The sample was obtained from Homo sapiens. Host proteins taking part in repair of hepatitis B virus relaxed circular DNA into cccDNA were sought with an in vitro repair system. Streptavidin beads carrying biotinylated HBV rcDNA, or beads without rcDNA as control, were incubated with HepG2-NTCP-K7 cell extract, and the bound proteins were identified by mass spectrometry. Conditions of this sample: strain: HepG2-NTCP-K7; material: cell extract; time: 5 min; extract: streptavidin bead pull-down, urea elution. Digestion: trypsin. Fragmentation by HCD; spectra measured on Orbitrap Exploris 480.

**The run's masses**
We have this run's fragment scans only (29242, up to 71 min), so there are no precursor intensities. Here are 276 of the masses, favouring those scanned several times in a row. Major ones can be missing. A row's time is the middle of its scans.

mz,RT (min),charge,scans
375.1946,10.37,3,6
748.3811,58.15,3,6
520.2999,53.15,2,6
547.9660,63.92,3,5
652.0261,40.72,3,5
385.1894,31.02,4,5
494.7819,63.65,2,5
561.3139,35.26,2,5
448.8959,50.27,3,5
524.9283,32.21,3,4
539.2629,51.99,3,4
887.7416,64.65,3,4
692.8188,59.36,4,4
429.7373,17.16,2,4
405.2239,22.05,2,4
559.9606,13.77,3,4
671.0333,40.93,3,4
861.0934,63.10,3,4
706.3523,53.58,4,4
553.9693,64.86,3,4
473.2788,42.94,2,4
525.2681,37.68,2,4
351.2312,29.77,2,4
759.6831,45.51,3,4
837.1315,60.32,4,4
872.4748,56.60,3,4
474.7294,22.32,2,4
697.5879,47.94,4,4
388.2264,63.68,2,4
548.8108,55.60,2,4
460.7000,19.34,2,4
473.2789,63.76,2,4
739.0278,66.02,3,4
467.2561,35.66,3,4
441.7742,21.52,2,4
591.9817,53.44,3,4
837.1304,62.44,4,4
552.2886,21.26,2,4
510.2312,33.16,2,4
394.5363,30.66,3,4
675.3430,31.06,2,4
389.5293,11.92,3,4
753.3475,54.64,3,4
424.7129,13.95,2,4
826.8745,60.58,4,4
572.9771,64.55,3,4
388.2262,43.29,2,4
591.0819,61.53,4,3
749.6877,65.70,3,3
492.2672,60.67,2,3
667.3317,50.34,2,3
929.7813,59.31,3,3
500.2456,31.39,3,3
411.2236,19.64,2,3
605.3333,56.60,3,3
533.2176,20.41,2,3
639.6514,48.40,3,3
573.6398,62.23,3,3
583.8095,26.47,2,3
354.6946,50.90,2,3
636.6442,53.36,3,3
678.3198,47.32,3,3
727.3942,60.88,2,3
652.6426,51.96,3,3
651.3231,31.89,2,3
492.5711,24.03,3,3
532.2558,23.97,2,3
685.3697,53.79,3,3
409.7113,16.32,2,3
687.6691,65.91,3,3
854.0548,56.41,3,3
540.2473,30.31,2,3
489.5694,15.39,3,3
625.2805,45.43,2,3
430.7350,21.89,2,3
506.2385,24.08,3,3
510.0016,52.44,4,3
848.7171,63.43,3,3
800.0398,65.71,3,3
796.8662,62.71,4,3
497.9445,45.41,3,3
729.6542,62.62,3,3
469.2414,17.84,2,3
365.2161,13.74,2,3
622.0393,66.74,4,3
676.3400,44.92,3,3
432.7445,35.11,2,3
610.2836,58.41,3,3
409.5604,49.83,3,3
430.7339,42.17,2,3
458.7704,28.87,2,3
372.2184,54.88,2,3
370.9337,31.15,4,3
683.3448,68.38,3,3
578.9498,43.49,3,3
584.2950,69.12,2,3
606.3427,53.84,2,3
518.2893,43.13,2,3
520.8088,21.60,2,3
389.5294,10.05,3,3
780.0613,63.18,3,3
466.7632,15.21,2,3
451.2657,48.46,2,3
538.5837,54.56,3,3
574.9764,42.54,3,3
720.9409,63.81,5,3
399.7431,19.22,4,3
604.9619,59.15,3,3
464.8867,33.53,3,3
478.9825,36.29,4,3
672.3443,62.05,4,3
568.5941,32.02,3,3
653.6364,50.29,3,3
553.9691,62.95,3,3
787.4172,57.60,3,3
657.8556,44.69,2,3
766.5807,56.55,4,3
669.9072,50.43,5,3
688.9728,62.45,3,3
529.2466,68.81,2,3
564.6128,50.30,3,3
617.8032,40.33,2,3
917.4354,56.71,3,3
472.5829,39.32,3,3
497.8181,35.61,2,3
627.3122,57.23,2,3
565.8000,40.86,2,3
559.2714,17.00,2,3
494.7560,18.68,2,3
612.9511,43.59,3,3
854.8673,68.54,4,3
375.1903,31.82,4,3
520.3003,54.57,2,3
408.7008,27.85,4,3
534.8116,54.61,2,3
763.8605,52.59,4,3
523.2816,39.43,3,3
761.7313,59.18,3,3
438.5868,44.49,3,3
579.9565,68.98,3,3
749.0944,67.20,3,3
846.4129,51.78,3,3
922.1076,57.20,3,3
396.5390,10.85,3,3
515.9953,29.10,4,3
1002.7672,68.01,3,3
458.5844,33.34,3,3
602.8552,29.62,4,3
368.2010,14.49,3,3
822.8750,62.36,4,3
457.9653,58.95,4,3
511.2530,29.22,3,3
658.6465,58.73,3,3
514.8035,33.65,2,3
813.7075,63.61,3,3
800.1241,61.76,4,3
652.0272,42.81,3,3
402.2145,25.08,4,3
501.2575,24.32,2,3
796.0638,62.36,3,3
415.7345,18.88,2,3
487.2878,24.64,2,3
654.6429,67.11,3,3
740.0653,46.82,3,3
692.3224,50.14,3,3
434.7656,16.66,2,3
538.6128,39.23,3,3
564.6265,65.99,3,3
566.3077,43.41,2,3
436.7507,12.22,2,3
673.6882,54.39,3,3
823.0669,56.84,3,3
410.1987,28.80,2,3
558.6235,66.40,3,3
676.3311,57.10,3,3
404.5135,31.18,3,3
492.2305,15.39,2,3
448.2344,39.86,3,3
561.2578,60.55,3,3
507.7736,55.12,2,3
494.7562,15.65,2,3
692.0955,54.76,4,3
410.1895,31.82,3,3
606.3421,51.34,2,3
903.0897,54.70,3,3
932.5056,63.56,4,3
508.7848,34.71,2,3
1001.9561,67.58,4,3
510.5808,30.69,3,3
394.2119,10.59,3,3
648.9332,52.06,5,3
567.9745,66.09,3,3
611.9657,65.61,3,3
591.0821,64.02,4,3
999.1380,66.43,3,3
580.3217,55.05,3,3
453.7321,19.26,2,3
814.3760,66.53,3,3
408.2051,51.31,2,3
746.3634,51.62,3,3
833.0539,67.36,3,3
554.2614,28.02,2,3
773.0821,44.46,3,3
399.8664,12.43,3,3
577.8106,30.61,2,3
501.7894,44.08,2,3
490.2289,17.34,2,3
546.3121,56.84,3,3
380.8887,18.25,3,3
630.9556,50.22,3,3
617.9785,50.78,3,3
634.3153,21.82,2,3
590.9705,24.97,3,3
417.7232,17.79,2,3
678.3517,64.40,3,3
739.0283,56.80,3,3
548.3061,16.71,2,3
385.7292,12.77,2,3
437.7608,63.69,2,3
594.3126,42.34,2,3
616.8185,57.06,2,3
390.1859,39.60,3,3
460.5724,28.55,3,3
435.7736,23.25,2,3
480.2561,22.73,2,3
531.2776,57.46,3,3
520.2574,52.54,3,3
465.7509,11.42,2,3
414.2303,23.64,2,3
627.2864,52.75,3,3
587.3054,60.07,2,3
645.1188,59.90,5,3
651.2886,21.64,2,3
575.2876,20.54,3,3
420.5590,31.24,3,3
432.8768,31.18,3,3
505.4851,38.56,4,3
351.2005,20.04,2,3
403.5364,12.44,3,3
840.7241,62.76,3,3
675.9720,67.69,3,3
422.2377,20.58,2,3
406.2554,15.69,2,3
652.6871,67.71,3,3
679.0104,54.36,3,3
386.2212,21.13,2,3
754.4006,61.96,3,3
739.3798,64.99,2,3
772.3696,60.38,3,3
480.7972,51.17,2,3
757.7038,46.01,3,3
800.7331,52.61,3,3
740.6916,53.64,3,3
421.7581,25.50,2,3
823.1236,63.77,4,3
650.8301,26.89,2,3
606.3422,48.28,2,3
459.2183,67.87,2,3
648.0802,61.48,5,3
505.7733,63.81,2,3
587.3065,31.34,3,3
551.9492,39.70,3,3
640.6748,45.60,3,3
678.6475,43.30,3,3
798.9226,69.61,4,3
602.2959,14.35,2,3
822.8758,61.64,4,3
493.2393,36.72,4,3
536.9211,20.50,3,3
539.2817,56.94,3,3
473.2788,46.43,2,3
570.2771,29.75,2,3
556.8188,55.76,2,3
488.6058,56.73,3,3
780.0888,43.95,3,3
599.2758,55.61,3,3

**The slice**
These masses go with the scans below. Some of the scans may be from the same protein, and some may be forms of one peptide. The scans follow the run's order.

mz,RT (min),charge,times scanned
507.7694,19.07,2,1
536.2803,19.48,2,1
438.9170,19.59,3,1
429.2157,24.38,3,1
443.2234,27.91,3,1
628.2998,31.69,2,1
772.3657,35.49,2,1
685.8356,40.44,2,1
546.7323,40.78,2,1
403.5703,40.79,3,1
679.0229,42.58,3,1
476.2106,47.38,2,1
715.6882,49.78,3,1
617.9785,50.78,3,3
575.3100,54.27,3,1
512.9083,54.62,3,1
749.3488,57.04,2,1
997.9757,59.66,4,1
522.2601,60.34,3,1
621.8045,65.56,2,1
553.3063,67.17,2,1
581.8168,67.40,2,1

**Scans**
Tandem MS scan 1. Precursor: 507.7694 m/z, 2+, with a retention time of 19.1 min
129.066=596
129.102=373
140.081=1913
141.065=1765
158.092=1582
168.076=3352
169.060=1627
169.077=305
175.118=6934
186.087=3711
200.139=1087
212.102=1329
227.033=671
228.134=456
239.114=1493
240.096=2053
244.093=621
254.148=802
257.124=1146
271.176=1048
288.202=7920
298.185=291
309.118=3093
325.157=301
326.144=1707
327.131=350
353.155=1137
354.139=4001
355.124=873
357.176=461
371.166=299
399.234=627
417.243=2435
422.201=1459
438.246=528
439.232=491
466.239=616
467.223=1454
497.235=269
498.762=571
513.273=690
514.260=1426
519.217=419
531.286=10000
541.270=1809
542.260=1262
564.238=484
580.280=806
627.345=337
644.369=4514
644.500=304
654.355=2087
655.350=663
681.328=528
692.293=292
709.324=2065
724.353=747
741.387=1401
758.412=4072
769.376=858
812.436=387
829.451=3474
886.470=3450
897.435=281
Putative peptide: QGANINEIR (0.99)
Peak assignments:
y4	531.286
y2	288.202
y1	175.118
y5	644.369
y6	758.412
b4-17	354.139
b2	186.087
y7	829.451
y8	886.470
b2-18	168.076
y3	417.243
b7-18	709.324
b3-17	240.096
b2-17	169.060
a2	158.092
b3-18	239.114
b5-17	467.223
y4-17	514.260
y6-17	741.387
b3	257.124
b4-18	353.155
internal NI-28	200.139
y2-17	271.176
b6-18	580.280
y4-18	513.273
y3-18	399.234
internal NE	244.093
b5-18	466.239
internal GA	129.066
precursor-18^2	498.762
internal INE	357.176
internal NI	228.134
y5-17	627.345
b4	371.166

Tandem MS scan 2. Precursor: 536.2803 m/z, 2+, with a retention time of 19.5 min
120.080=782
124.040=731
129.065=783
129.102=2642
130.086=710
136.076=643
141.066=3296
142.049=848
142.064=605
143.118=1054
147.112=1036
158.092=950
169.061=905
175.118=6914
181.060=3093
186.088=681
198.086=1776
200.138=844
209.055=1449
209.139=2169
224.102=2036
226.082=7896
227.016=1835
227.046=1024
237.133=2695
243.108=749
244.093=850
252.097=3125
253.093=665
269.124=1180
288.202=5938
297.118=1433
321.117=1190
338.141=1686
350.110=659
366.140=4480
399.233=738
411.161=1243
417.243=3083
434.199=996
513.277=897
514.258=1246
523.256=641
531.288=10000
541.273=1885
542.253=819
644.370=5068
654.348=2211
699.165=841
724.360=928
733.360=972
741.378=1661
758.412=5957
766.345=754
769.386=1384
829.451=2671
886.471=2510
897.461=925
Relative to scan 1, the neutral mass is about 57.02 Da heavier. Shared peaks include scan 1's y1, y2, y3, y4, y5, y6, y7 and y8. Shifted by that mass: scan 1's b2 to 243.108.
Putative peptide: (+57.02)-QGANINEIR (0.85)
Peak assignments:
y4	531.288
b2-17	226.082
y1	175.118
y6	758.412
y2	288.202
y5	644.370
y3	417.243
y7	829.451
y8	886.471
b5	541.273
b3-17	297.118
y4-17	514.258
b4-17	411.161
a1	158.092
y4-18	513.277
internal NE	244.093
internal GA	129.065
b7-18	766.345
b2	243.108
y3-18	399.233
b1	186.088
b5-18	523.256

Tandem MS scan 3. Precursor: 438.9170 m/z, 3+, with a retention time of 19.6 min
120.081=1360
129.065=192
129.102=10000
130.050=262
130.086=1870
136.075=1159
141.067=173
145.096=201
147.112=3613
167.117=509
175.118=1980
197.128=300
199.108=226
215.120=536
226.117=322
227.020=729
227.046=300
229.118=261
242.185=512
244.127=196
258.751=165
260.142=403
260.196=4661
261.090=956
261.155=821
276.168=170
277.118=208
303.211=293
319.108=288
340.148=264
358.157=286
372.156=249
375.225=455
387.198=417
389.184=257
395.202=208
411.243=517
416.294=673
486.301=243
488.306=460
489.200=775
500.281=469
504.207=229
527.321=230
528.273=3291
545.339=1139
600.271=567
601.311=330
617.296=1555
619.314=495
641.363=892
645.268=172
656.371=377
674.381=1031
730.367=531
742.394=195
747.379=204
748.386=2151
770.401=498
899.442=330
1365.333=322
Putative peptide: LREEIEELKR (0.90)
Peak assignments:
b4	528.273
y1	175.118
y4	545.339
y5	674.381
b5	641.363
y3	416.294
b6	770.401
a4	500.281
y5-18	656.371
b7	899.442
y2	303.211
y4-18	527.321

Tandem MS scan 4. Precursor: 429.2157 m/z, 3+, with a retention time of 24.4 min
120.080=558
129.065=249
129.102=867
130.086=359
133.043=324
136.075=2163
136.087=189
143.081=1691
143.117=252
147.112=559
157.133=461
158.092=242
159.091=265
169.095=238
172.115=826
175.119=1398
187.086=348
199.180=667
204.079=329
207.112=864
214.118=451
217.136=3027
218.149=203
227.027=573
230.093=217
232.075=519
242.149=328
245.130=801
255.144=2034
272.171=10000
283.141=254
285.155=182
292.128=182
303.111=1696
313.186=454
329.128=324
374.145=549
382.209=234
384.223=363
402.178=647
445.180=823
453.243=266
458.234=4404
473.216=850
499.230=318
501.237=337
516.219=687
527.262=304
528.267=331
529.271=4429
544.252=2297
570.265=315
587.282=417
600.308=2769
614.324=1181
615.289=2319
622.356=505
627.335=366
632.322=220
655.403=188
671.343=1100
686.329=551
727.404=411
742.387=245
Putative peptide: C(+57.02)AAVAAAAAAGEPR (0.99)
Peak assignments:
y2	272.171
y5	529.271
y4	458.234
y6	600.308
b7	615.289
b6	544.252
y2-17	255.144
b3	303.111
internal AA	143.081
y1	175.119
y7	671.343
b5	473.216
b4	402.178
b8	686.329
b2	232.075
internal AAVA	313.186
internal AAA	214.118
a2	204.079
internal AAV	242.149
a1	133.043
internal AG	129.065
y8	742.387
y1-17	158.092
internal AAAA	285.155

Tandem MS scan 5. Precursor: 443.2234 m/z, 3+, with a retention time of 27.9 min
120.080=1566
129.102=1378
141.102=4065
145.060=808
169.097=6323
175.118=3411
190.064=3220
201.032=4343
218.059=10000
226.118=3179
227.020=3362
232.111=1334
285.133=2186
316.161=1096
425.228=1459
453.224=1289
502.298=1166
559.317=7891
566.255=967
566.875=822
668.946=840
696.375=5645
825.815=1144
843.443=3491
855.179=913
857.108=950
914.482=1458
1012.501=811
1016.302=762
Putative peptide: GC(+57.02)VPAFHGVVER (0.99)
Peak assignments:
b2	218.059
y5	559.317
internal PA	169.097
y6	696.375
internal PA-28	141.102
y7	843.443
y1	175.118
a2	190.064
internal FH	285.133
imm F	120.080
y8	914.482
internal PAFH	453.224
y4	502.298
internal PAF	316.161

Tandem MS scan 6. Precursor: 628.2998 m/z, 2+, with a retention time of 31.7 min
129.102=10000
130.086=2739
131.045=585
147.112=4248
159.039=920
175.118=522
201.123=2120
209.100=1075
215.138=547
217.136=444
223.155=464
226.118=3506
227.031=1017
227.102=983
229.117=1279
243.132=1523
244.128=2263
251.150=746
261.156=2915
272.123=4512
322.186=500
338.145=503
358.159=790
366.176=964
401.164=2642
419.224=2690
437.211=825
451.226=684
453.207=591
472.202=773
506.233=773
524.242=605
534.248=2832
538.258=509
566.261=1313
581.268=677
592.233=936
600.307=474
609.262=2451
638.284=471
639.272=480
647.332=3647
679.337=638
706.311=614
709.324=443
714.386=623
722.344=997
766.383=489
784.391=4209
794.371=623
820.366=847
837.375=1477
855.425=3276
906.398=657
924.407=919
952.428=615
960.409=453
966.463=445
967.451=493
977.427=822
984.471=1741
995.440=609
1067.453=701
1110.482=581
Putative peptide: (+43.01)-DLEAHIDSANK (0.85)
Peak assignments:
y1-18	129.102
b2	272.123
y1	147.112
y7	784.391
y6	647.332
y8	855.425
y2	261.156
y5	534.248
y1-17	130.086
y4	419.224
b3	401.164
b5	609.262
a2	244.128
internal ID-28	201.123
y9	984.471
internal LE	243.132
b7	837.375
internal ID	229.117
internal AH	209.100
b6	722.344
internal HID	366.176
b1	159.039
b8	924.407
internal AHID	437.211
b9-18	977.427
b4	472.202
internal HI	251.150
internal LEAH	451.226
a5	581.268
b8-18	906.398
b9	995.440
internal HIDS	453.207
a1	131.045
internal LE-28	215.138
internal EAH	338.145
internal AHI	322.186
y9-17	967.451
y7-18	766.383
internal HI-28	223.155
y9-18	966.463

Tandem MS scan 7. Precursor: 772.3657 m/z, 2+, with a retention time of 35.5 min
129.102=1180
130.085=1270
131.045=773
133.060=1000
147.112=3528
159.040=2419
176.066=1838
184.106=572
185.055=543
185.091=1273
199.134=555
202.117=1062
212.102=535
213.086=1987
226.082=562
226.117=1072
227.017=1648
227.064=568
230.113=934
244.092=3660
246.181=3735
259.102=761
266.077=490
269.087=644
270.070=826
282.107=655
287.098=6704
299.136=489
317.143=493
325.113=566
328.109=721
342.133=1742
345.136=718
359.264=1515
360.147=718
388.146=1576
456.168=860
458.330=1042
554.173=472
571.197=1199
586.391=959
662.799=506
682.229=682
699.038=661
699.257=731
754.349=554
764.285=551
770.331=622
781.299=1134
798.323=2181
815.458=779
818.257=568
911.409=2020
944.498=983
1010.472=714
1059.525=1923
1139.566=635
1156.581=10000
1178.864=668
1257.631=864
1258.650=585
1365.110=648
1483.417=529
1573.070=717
Putative peptide: (+43.01)-DQTPDENDQVIVK (0.85)
Peak assignments:
y10	1156.581
b2	287.098
y2	246.181
internal EN	244.092
y1	147.112
b1	159.040
internal PD	213.086
y9	1059.525
b3	388.146
y3	359.264
internal PD-28	185.091
y1-17	130.085
internal PDEND	571.197
y1-18	129.102
internal QT-28	202.117
y4	458.330
y8	944.498
y5	586.391
internal QT	230.113
y11	1257.631
internal PDEN	456.168
b2-17	270.070
y7	815.458
a1	131.045
a2	259.102
internal PDENDQ	699.257
a3	360.147
b2-18	269.087
y10-17	1139.566
internal EN-18	226.082
internal QT-18	212.102

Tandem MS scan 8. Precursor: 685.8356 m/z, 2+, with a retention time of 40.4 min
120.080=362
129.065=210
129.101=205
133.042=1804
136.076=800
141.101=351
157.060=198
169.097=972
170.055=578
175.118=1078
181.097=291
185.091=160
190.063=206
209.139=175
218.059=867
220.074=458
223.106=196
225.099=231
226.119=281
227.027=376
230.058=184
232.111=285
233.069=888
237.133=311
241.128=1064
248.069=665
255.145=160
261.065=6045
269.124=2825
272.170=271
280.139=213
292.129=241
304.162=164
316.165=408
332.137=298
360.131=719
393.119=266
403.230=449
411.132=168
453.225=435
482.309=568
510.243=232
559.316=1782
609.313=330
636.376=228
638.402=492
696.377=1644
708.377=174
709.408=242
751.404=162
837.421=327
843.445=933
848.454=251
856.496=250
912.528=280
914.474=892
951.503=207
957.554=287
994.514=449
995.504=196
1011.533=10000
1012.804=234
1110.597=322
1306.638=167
Relative to scan 5, this peptide measures about 43.01 Da heavier. Shared peaks include scan 5's y1, y5, y6, y7 and y8. Moved by the same mass: that scan's b2 to 261.065.
Putative peptide: (+43.01)-GC(+57.02)VPAFHGVVER (0.85)
Peak assignments:
y9	1011.533
b2	261.065
imm C(cam)	133.042
y5	559.316
y6	696.377
y1	175.118
internal PA	169.097
y7	843.445
y8	914.474
a2	233.069
b3	360.131
y3	403.230
y9-17	994.514
internal PAFH	453.225
internal PAF	316.165
imm F	120.080
internal PA-28	141.101
internal PAFHGV	609.313
y10	1110.597
a3	332.137
internal PAFHG	510.243
y2	304.162

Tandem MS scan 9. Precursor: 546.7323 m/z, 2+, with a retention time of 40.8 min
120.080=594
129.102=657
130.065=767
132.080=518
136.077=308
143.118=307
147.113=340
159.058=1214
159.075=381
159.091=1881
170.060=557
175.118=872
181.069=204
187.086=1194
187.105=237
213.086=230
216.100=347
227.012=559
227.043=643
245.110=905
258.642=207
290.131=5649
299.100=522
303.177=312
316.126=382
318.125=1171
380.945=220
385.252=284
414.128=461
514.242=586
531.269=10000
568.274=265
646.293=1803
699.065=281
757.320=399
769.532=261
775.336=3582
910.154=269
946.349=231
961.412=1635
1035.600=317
Putative peptide: MWEDPMGAR (0.99)
Peak assignments:
y5	531.269
a2	290.131
y7	775.336
imm W	159.091
y6	646.293
y8	961.412
b2	318.125
y1	175.118
y5-17	514.242
y7-18	757.320
internal WE	316.126
y3	303.177
internal DP	213.086

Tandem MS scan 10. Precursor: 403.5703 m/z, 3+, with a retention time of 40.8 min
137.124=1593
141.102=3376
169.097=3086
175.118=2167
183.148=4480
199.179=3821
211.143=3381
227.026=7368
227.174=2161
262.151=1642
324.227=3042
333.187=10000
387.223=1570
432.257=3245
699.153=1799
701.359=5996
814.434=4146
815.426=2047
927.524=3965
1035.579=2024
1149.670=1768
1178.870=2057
Putative peptide: APILIAT(-18.01)DVASR (0.60); alternatively APILIATD(-18.01)VASR (0.30)
Peak assignments, taking the likeliest candidate:
y3	333.187
y7	701.359
internal PI-28	183.148
y8	814.434
y9	927.524
internal IL-28	199.179
internal PI	211.143
a2	141.102
y4	432.257
b2	169.097
internal PIL	324.227
y1	175.118
internal IL	227.174
y2	262.151

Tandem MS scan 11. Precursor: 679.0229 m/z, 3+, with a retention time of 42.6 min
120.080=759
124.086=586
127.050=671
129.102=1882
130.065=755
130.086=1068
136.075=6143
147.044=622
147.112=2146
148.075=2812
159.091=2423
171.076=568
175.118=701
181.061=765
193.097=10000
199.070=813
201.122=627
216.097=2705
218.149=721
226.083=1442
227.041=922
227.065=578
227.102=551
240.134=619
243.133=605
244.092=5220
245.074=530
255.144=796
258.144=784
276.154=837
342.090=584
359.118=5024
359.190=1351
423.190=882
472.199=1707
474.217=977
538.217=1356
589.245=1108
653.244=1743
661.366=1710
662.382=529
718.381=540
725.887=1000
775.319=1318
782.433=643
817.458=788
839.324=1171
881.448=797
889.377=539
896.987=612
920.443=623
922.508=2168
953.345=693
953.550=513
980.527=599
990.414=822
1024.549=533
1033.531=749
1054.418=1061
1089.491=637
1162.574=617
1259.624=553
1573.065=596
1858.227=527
Putative peptide: NEDLLEVGSRPGPASQLPR (0.90)
Peak assignments:
b2	244.092
b3	359.118
a2	216.097
y9	922.508
y13^2	661.366
b4	472.199
b2-18	226.083
y14^2	725.887
y2-17	255.144
y1	175.118
y15^2	782.433
b3-17	342.090
b2-17	227.065

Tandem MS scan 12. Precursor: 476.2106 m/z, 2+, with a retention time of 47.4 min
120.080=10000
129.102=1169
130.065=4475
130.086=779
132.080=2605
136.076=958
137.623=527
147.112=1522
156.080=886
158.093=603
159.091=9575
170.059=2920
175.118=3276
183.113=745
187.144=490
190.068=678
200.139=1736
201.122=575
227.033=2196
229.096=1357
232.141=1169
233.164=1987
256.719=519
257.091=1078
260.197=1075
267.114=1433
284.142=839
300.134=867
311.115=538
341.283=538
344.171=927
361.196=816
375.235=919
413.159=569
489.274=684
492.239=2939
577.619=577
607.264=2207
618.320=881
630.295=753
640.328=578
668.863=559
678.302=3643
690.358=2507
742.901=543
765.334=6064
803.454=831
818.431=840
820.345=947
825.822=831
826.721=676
Putative peptide: WSADMWR (0.99)
Peak assignments:
imm W	159.091
y6	765.334
y5	678.302
y1	175.118
y3	492.239
y4	607.264
y2-17	344.171
y2	361.196
y1-17	158.093

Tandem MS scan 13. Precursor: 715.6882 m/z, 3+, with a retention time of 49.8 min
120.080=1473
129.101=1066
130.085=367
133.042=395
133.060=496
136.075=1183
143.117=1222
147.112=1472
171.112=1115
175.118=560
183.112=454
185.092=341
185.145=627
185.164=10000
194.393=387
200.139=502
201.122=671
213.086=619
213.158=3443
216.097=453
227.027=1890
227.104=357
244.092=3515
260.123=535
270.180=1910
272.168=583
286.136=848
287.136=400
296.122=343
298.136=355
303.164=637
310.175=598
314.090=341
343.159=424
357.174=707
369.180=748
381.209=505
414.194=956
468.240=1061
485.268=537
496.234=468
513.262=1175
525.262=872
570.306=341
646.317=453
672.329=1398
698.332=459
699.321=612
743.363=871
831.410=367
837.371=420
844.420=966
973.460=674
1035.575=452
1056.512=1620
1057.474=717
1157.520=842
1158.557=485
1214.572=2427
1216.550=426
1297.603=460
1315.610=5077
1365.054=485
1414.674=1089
Putative peptide: no peptide assigned

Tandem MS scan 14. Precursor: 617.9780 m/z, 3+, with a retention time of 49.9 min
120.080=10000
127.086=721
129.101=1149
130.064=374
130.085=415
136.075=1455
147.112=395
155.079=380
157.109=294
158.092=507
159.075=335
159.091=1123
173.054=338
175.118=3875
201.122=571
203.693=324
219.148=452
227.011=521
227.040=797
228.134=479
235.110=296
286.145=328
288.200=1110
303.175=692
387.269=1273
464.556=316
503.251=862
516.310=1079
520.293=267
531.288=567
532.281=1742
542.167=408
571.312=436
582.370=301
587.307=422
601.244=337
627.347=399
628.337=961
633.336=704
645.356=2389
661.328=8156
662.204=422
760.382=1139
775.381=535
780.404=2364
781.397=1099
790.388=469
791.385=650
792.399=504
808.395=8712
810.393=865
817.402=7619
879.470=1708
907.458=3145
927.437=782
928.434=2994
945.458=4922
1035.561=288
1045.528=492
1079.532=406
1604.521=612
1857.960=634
Putative peptide: RVFEEFVQGDEEVLR (0.99)
Peak assignments:
b2-17^2	120.080
b6	808.395
b5	661.328
y7	817.402
y8	945.458
y1	175.118
b7	907.458
y8-17	928.434
y5	645.356
a6	780.404
b4	532.281
a7	879.470
y3	387.269
y6	760.382
y2	288.200
y4	516.310
y8-18	927.437
a5	633.336
y1-17	158.092
internal VQ	228.134
b6-18	790.388
y5-18	627.347
internal GD	173.054
y1-18	157.109

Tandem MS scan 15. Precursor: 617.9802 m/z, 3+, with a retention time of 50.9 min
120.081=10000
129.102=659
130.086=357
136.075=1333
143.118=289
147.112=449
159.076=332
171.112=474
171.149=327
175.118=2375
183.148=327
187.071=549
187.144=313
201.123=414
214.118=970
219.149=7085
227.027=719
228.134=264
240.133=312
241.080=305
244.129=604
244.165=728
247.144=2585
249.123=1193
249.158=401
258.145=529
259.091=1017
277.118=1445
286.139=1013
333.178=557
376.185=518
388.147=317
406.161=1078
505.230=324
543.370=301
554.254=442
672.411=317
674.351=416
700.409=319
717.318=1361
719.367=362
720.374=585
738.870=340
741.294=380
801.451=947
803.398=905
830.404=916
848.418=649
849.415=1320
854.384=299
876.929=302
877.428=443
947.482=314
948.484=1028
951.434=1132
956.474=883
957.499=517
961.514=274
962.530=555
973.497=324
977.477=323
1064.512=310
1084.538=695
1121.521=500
Putative peptide: VFEEFVQGDEEVLRR (0.99)
Peak assignments:
imm F	120.081
a2	219.149
b2	247.144
y1	175.118
internal FE	277.118
internal FE-28	249.123
internal FEE	406.161
internal EE	259.091
y6	801.451
b14-18^2	830.404
y13^2	803.398
y8-17	956.474
y9-17	1084.538
b3	376.185
y14^2 13C	877.428
y11^2	674.351
y12^2	738.870
b4	505.230
y8	973.497
y5	672.411
internal FEE-18	388.147
internal EE-18	241.080
y14^2	876.929
y4	543.370
internal VQ	228.134
Looks chimeric with: ADVVESWIGEK, charge 2, m/z 616.81; its peaks: y1 147.112, b2 187.071, b3 286.139, y3 333.178, y6 719.367, y8 947.482

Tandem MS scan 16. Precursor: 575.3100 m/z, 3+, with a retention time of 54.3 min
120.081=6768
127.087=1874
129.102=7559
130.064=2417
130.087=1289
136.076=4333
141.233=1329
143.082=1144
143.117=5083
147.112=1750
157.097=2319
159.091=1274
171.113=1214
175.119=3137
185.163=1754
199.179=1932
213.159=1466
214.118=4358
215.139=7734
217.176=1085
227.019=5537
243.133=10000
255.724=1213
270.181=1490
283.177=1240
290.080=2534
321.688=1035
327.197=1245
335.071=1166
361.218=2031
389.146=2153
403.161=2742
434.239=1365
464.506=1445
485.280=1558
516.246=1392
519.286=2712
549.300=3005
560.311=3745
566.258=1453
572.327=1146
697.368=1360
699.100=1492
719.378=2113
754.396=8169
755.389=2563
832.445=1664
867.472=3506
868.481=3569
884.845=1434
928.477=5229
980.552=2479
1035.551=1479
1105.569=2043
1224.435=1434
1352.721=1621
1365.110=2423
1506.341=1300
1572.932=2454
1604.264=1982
Putative peptide: LEVC(+57.02)ELLLGHGAAVSR (0.99)
Peak assignments:
b2	243.133
y8	754.396
a2	215.139
y6	560.311
y9 13C	868.481
y9	867.472
y1	175.119
internal C(+57.02)EL	403.161
y10	980.552
internal EVC(+57.02)	389.146
y3	361.218
y5-18	485.280
internal C(+57.02)ELL	516.246
y9^2	434.239
y7	697.368

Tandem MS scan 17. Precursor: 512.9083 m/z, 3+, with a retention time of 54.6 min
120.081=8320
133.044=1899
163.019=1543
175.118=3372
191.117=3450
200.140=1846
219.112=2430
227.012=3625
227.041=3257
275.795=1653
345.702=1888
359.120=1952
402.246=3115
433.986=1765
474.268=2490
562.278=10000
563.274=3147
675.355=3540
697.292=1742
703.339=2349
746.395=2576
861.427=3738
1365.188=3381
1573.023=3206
Putative peptide: AFENDVDALC(+57.02)NLR (0.99)
Peak assignments:
y4	562.278
imm F	120.081
y7	861.427
y5	675.355
a2	191.117
y1	175.118
y3	402.246
y6	746.395
b2	219.112
internal END	359.120
imm C(cam)	133.044

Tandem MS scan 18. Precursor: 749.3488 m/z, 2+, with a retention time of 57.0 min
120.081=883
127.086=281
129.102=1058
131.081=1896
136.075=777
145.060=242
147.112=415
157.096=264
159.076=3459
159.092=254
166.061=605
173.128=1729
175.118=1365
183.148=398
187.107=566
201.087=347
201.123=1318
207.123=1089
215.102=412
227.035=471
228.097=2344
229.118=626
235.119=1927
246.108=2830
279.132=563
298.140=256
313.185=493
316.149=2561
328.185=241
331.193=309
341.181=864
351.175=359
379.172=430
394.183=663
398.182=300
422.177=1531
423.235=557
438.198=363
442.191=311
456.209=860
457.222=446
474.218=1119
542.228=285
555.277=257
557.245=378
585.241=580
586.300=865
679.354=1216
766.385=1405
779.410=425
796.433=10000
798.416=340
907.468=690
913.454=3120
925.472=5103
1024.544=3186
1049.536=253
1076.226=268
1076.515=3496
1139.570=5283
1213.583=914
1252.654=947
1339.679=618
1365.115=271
Putative peptide: (+43.01)-GSPHYFSPFRPY (0.55)
Peak assignments:
y8	1076.515
y7	913.454
b4	422.177
y6	766.385
y5	679.354
y9	1213.583
imm F	120.081
imm Y	136.075
a4	394.183
b5	585.241
y2	279.132
a5	557.245

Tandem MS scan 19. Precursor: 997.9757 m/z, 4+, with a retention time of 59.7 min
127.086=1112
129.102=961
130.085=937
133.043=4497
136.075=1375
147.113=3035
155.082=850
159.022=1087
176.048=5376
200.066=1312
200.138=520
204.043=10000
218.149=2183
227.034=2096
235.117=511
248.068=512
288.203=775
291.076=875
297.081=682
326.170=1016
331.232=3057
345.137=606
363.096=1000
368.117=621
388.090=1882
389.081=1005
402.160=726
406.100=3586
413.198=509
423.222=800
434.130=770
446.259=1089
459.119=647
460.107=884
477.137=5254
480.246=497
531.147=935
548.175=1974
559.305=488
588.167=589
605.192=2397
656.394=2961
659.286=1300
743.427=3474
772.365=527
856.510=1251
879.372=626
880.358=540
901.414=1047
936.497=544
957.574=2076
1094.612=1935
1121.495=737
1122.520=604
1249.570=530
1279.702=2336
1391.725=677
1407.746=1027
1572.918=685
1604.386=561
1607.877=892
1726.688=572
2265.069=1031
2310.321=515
Putative peptide: (+43.01)-C(+57.02)SDAAGYPHATHDLEGPPLDAYSIQGQHTISPLDLAK (0.90)
Peak assignments:
b1	204.043
a1	176.048
b4	477.137
imm C(cam)	133.043
b3	406.100
y7	743.427
y3	331.232
y1	147.113
y6	656.394
b6	605.192
y12	1279.702
y2	218.149
y9	957.574
b5	548.175
y10	1094.612
b3-18	388.090
imm Y	136.075
internal PHATHD	659.286
y8	856.510
internal GP-28	127.086
y4	446.259
y13	1407.746
internal PLD	326.170
y1-18	129.102
y1-17	130.085
y15	1607.877
b2	291.076
internal GP	155.082
internal PPLD	423.222
internal SDAA	345.137
y2-18	200.138
internal PH	235.117
internal SPLD	413.198

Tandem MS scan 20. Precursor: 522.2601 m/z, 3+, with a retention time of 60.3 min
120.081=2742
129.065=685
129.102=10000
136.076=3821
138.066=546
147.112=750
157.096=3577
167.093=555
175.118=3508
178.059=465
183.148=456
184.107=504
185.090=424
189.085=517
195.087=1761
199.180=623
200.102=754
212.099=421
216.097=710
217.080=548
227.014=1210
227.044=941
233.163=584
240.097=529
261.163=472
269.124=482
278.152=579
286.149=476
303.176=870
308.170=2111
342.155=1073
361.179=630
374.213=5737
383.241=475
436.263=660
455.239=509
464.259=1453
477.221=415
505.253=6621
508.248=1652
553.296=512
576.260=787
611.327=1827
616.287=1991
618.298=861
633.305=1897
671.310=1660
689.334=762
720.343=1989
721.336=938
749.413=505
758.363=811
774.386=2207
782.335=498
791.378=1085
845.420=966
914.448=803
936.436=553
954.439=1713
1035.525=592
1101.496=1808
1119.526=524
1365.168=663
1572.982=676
Putative peptide: (+43.01)-IIGHFYASQMAQR (0.90)
Peak assignments:
a1	129.102
y4	505.253
y3	374.213
imm Y	136.076
b1	157.096
y1	175.118
imm F	120.081
b6	774.386
internal IGH	308.170
y5-17	616.287
y6	720.343
y5	633.305
b5	611.327
internal GH	195.087
y8	954.439
b4	464.259
y7	791.378
internal GHF	342.155
b7	845.420
y2	303.176
b8-18	914.448
internal AQ	200.102
internal SQ	216.097
a4	436.263
internal GH-28	167.093
y8-18	936.436
internal IGHF	455.239
y2-17	286.149

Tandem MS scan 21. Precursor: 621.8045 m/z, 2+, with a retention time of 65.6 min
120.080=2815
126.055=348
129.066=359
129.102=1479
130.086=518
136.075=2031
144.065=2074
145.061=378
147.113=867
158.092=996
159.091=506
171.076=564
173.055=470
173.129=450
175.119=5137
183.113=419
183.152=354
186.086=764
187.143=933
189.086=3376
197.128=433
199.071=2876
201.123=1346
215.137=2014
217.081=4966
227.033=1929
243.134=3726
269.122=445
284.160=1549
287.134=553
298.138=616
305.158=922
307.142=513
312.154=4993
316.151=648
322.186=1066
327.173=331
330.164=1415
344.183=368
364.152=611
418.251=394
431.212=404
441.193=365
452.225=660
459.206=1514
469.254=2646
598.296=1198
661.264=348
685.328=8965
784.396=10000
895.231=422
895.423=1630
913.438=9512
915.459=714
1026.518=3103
Putative peptide: DTLEVSEFFR (0.99)
Peak assignments:
y6	784.396
y7	913.438
y5	685.328
y1	175.119
b3-18	312.154
b2	217.081
internal LE	243.134
a2	189.086
y8	1026.518
b2-18	199.071
imm F	120.080
y3	469.254
internal TL	215.137
y7-18	895.423
b4	459.206
b3	330.164
y4	598.296
y2	322.186
y1-17	158.092
internal TL-28	187.143
y2-17	305.158
y3-17	452.225
internal EVS	316.151
internal EVS-18	298.138
internal TL-18	197.128
a4	431.212
internal TLE	344.183
b4-18	441.193

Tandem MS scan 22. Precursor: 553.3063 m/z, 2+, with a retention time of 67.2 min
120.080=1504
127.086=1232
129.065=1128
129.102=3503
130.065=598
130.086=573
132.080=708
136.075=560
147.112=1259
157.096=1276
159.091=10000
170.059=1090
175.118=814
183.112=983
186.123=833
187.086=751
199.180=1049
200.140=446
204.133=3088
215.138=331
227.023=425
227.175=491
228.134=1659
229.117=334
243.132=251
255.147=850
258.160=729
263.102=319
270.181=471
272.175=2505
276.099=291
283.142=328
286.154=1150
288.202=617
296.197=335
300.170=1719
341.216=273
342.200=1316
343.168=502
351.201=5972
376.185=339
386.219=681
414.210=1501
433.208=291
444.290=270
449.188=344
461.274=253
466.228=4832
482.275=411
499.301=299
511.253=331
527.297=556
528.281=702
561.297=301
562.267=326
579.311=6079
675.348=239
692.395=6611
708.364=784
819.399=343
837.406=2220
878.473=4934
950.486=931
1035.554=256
Putative peptide: AGVWLIDFGK (0.99)
Peak assignments:
imm W	159.091
y6	692.395
y5	579.311
y3	351.201
y7	878.473
y4	466.228
y1-18	129.102
y2	204.133
internal WL-28	272.175
internal WL	300.170
b3	228.134
imm F	120.080
b4	414.210
internal LID	342.200
internal GV	157.096
y1	147.112
internal VW	286.154
b2	129.065
internal LI-28	199.180
y2-18	186.123
internal VW-28	258.160
internal WLID	528.281
a4	386.219
y1-17	130.086
b5	527.297
internal LI	227.175
a3	200.140
internal IDF	376.185
internal ID	229.117
internal DF	263.102
y5-18	561.297
a5	499.301
internal IDFG	433.208

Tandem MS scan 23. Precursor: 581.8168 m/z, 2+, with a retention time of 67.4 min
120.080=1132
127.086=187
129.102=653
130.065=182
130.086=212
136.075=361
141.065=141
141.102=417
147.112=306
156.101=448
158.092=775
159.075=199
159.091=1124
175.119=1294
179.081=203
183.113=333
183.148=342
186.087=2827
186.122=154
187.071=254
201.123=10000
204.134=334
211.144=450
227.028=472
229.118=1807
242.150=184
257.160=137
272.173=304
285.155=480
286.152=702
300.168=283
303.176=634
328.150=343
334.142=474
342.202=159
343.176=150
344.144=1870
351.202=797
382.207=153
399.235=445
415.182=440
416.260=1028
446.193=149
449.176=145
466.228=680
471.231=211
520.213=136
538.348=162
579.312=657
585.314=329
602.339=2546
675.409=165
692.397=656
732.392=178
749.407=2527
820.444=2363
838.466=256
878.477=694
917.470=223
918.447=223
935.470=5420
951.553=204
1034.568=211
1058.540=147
Relative to scan 22, the neutral mass is about 57.02 Da heavier. Shared peaks include scan 22's y1, y2, y3, y4, y5, y6 and y7. Shifted by that mass: that scan's b2 to 186.087, b3 to 285.155, b4 to 471.231.
Putative peptide: (+57.02)-AGVWLIDFGK (0.85)
Peak assignments:
b2	186.087
imm F	120.080
imm W	159.091
y3	351.202
a2	158.092
y7	878.477
y4	466.228
y5	579.312
y6	692.397
y1-18	129.102
b3	285.155
y2	204.134
y1	147.112
y1-17	130.086
b4	471.231
y9	1034.568
internal LID	342.202
y2-18	186.122
internal GVW	343.176
a3	257.160

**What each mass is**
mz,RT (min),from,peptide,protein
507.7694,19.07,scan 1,QGANINEIR,PCBP1
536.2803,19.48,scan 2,(+57.02)-QGANINEIR,PCBP1
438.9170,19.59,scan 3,LREEIEELKR,-
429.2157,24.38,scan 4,C(+57.02)AAVAAAAAAGEPR,ITPKA
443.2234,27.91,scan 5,GC(+57.02)VPAFHGVVER,ITPKA
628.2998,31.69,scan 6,(+43.01)-DLEAHIDSANK,MYH9
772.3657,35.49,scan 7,(+43.01)-DQTPDENDQVIVK,IGF2BP1
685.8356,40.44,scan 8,(+43.01)-GC(+57.02)VPAFHGVVER,ITPKA
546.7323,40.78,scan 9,MWEDPMGAR,AKAP8L
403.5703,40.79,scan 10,APILIAT(-18.01)DVASR (site uncertain),DDX17 (or a close relative)
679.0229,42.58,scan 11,NEDLLEVGSRPGPASQLPR,NSUN5
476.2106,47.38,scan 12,WSADMWR,SCYL1
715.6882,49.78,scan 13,unknown,-
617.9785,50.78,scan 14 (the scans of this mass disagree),RVFEEFVQGDEEVLR,ITPKA
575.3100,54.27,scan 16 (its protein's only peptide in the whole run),LEVC(+57.02)ELLLGHGAAVSR,TANC1 (rests on one peptide)
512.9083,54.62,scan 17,AFENDVDALC(+57.02)NLR,PCCB
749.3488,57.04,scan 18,(+43.01)-GSPHYFSPFRPY (uncertain),"SRSF9, if the peptide is right"
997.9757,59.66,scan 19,(+43.01)-C(+57.02)SDAAGYPHATHDLEGPPLDAYSIQGQHTISPLDLAK,PCBP1
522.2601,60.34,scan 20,(+43.01)-IIGHFYASQMAQR,IGF2BP1
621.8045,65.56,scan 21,DTLEVSEFFR,ITPKA
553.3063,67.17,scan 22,AGVWLIDFGK,ITPKA
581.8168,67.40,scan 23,(+57.02)-AGVWLIDFGK,ITPKA

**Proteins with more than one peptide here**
- Scans 1, 2 and 19: 2 peptides of Poly(rC)-binding protein 1 (PCBP1, Q15365). These scans cover residues 201-237 and 298-306 of its 356 residues.
- Scans 4, 5, 8, 14, 15, 21, 22 and 23: 6 peptides of Inositol-trisphosphate 3-kinase A (ITPKA, P23677). These scans cover residues 42-55, 229-240, 357-372, 382-391 and 410-419 of its 461 residues.
- Scans 7 and 20: 2 peptides of Insulin-like growth factor 2 mRNA-binding protein 1 (IGF2BP1, Q9NZI8). These scans cover residues 526-551 of its 577 residues.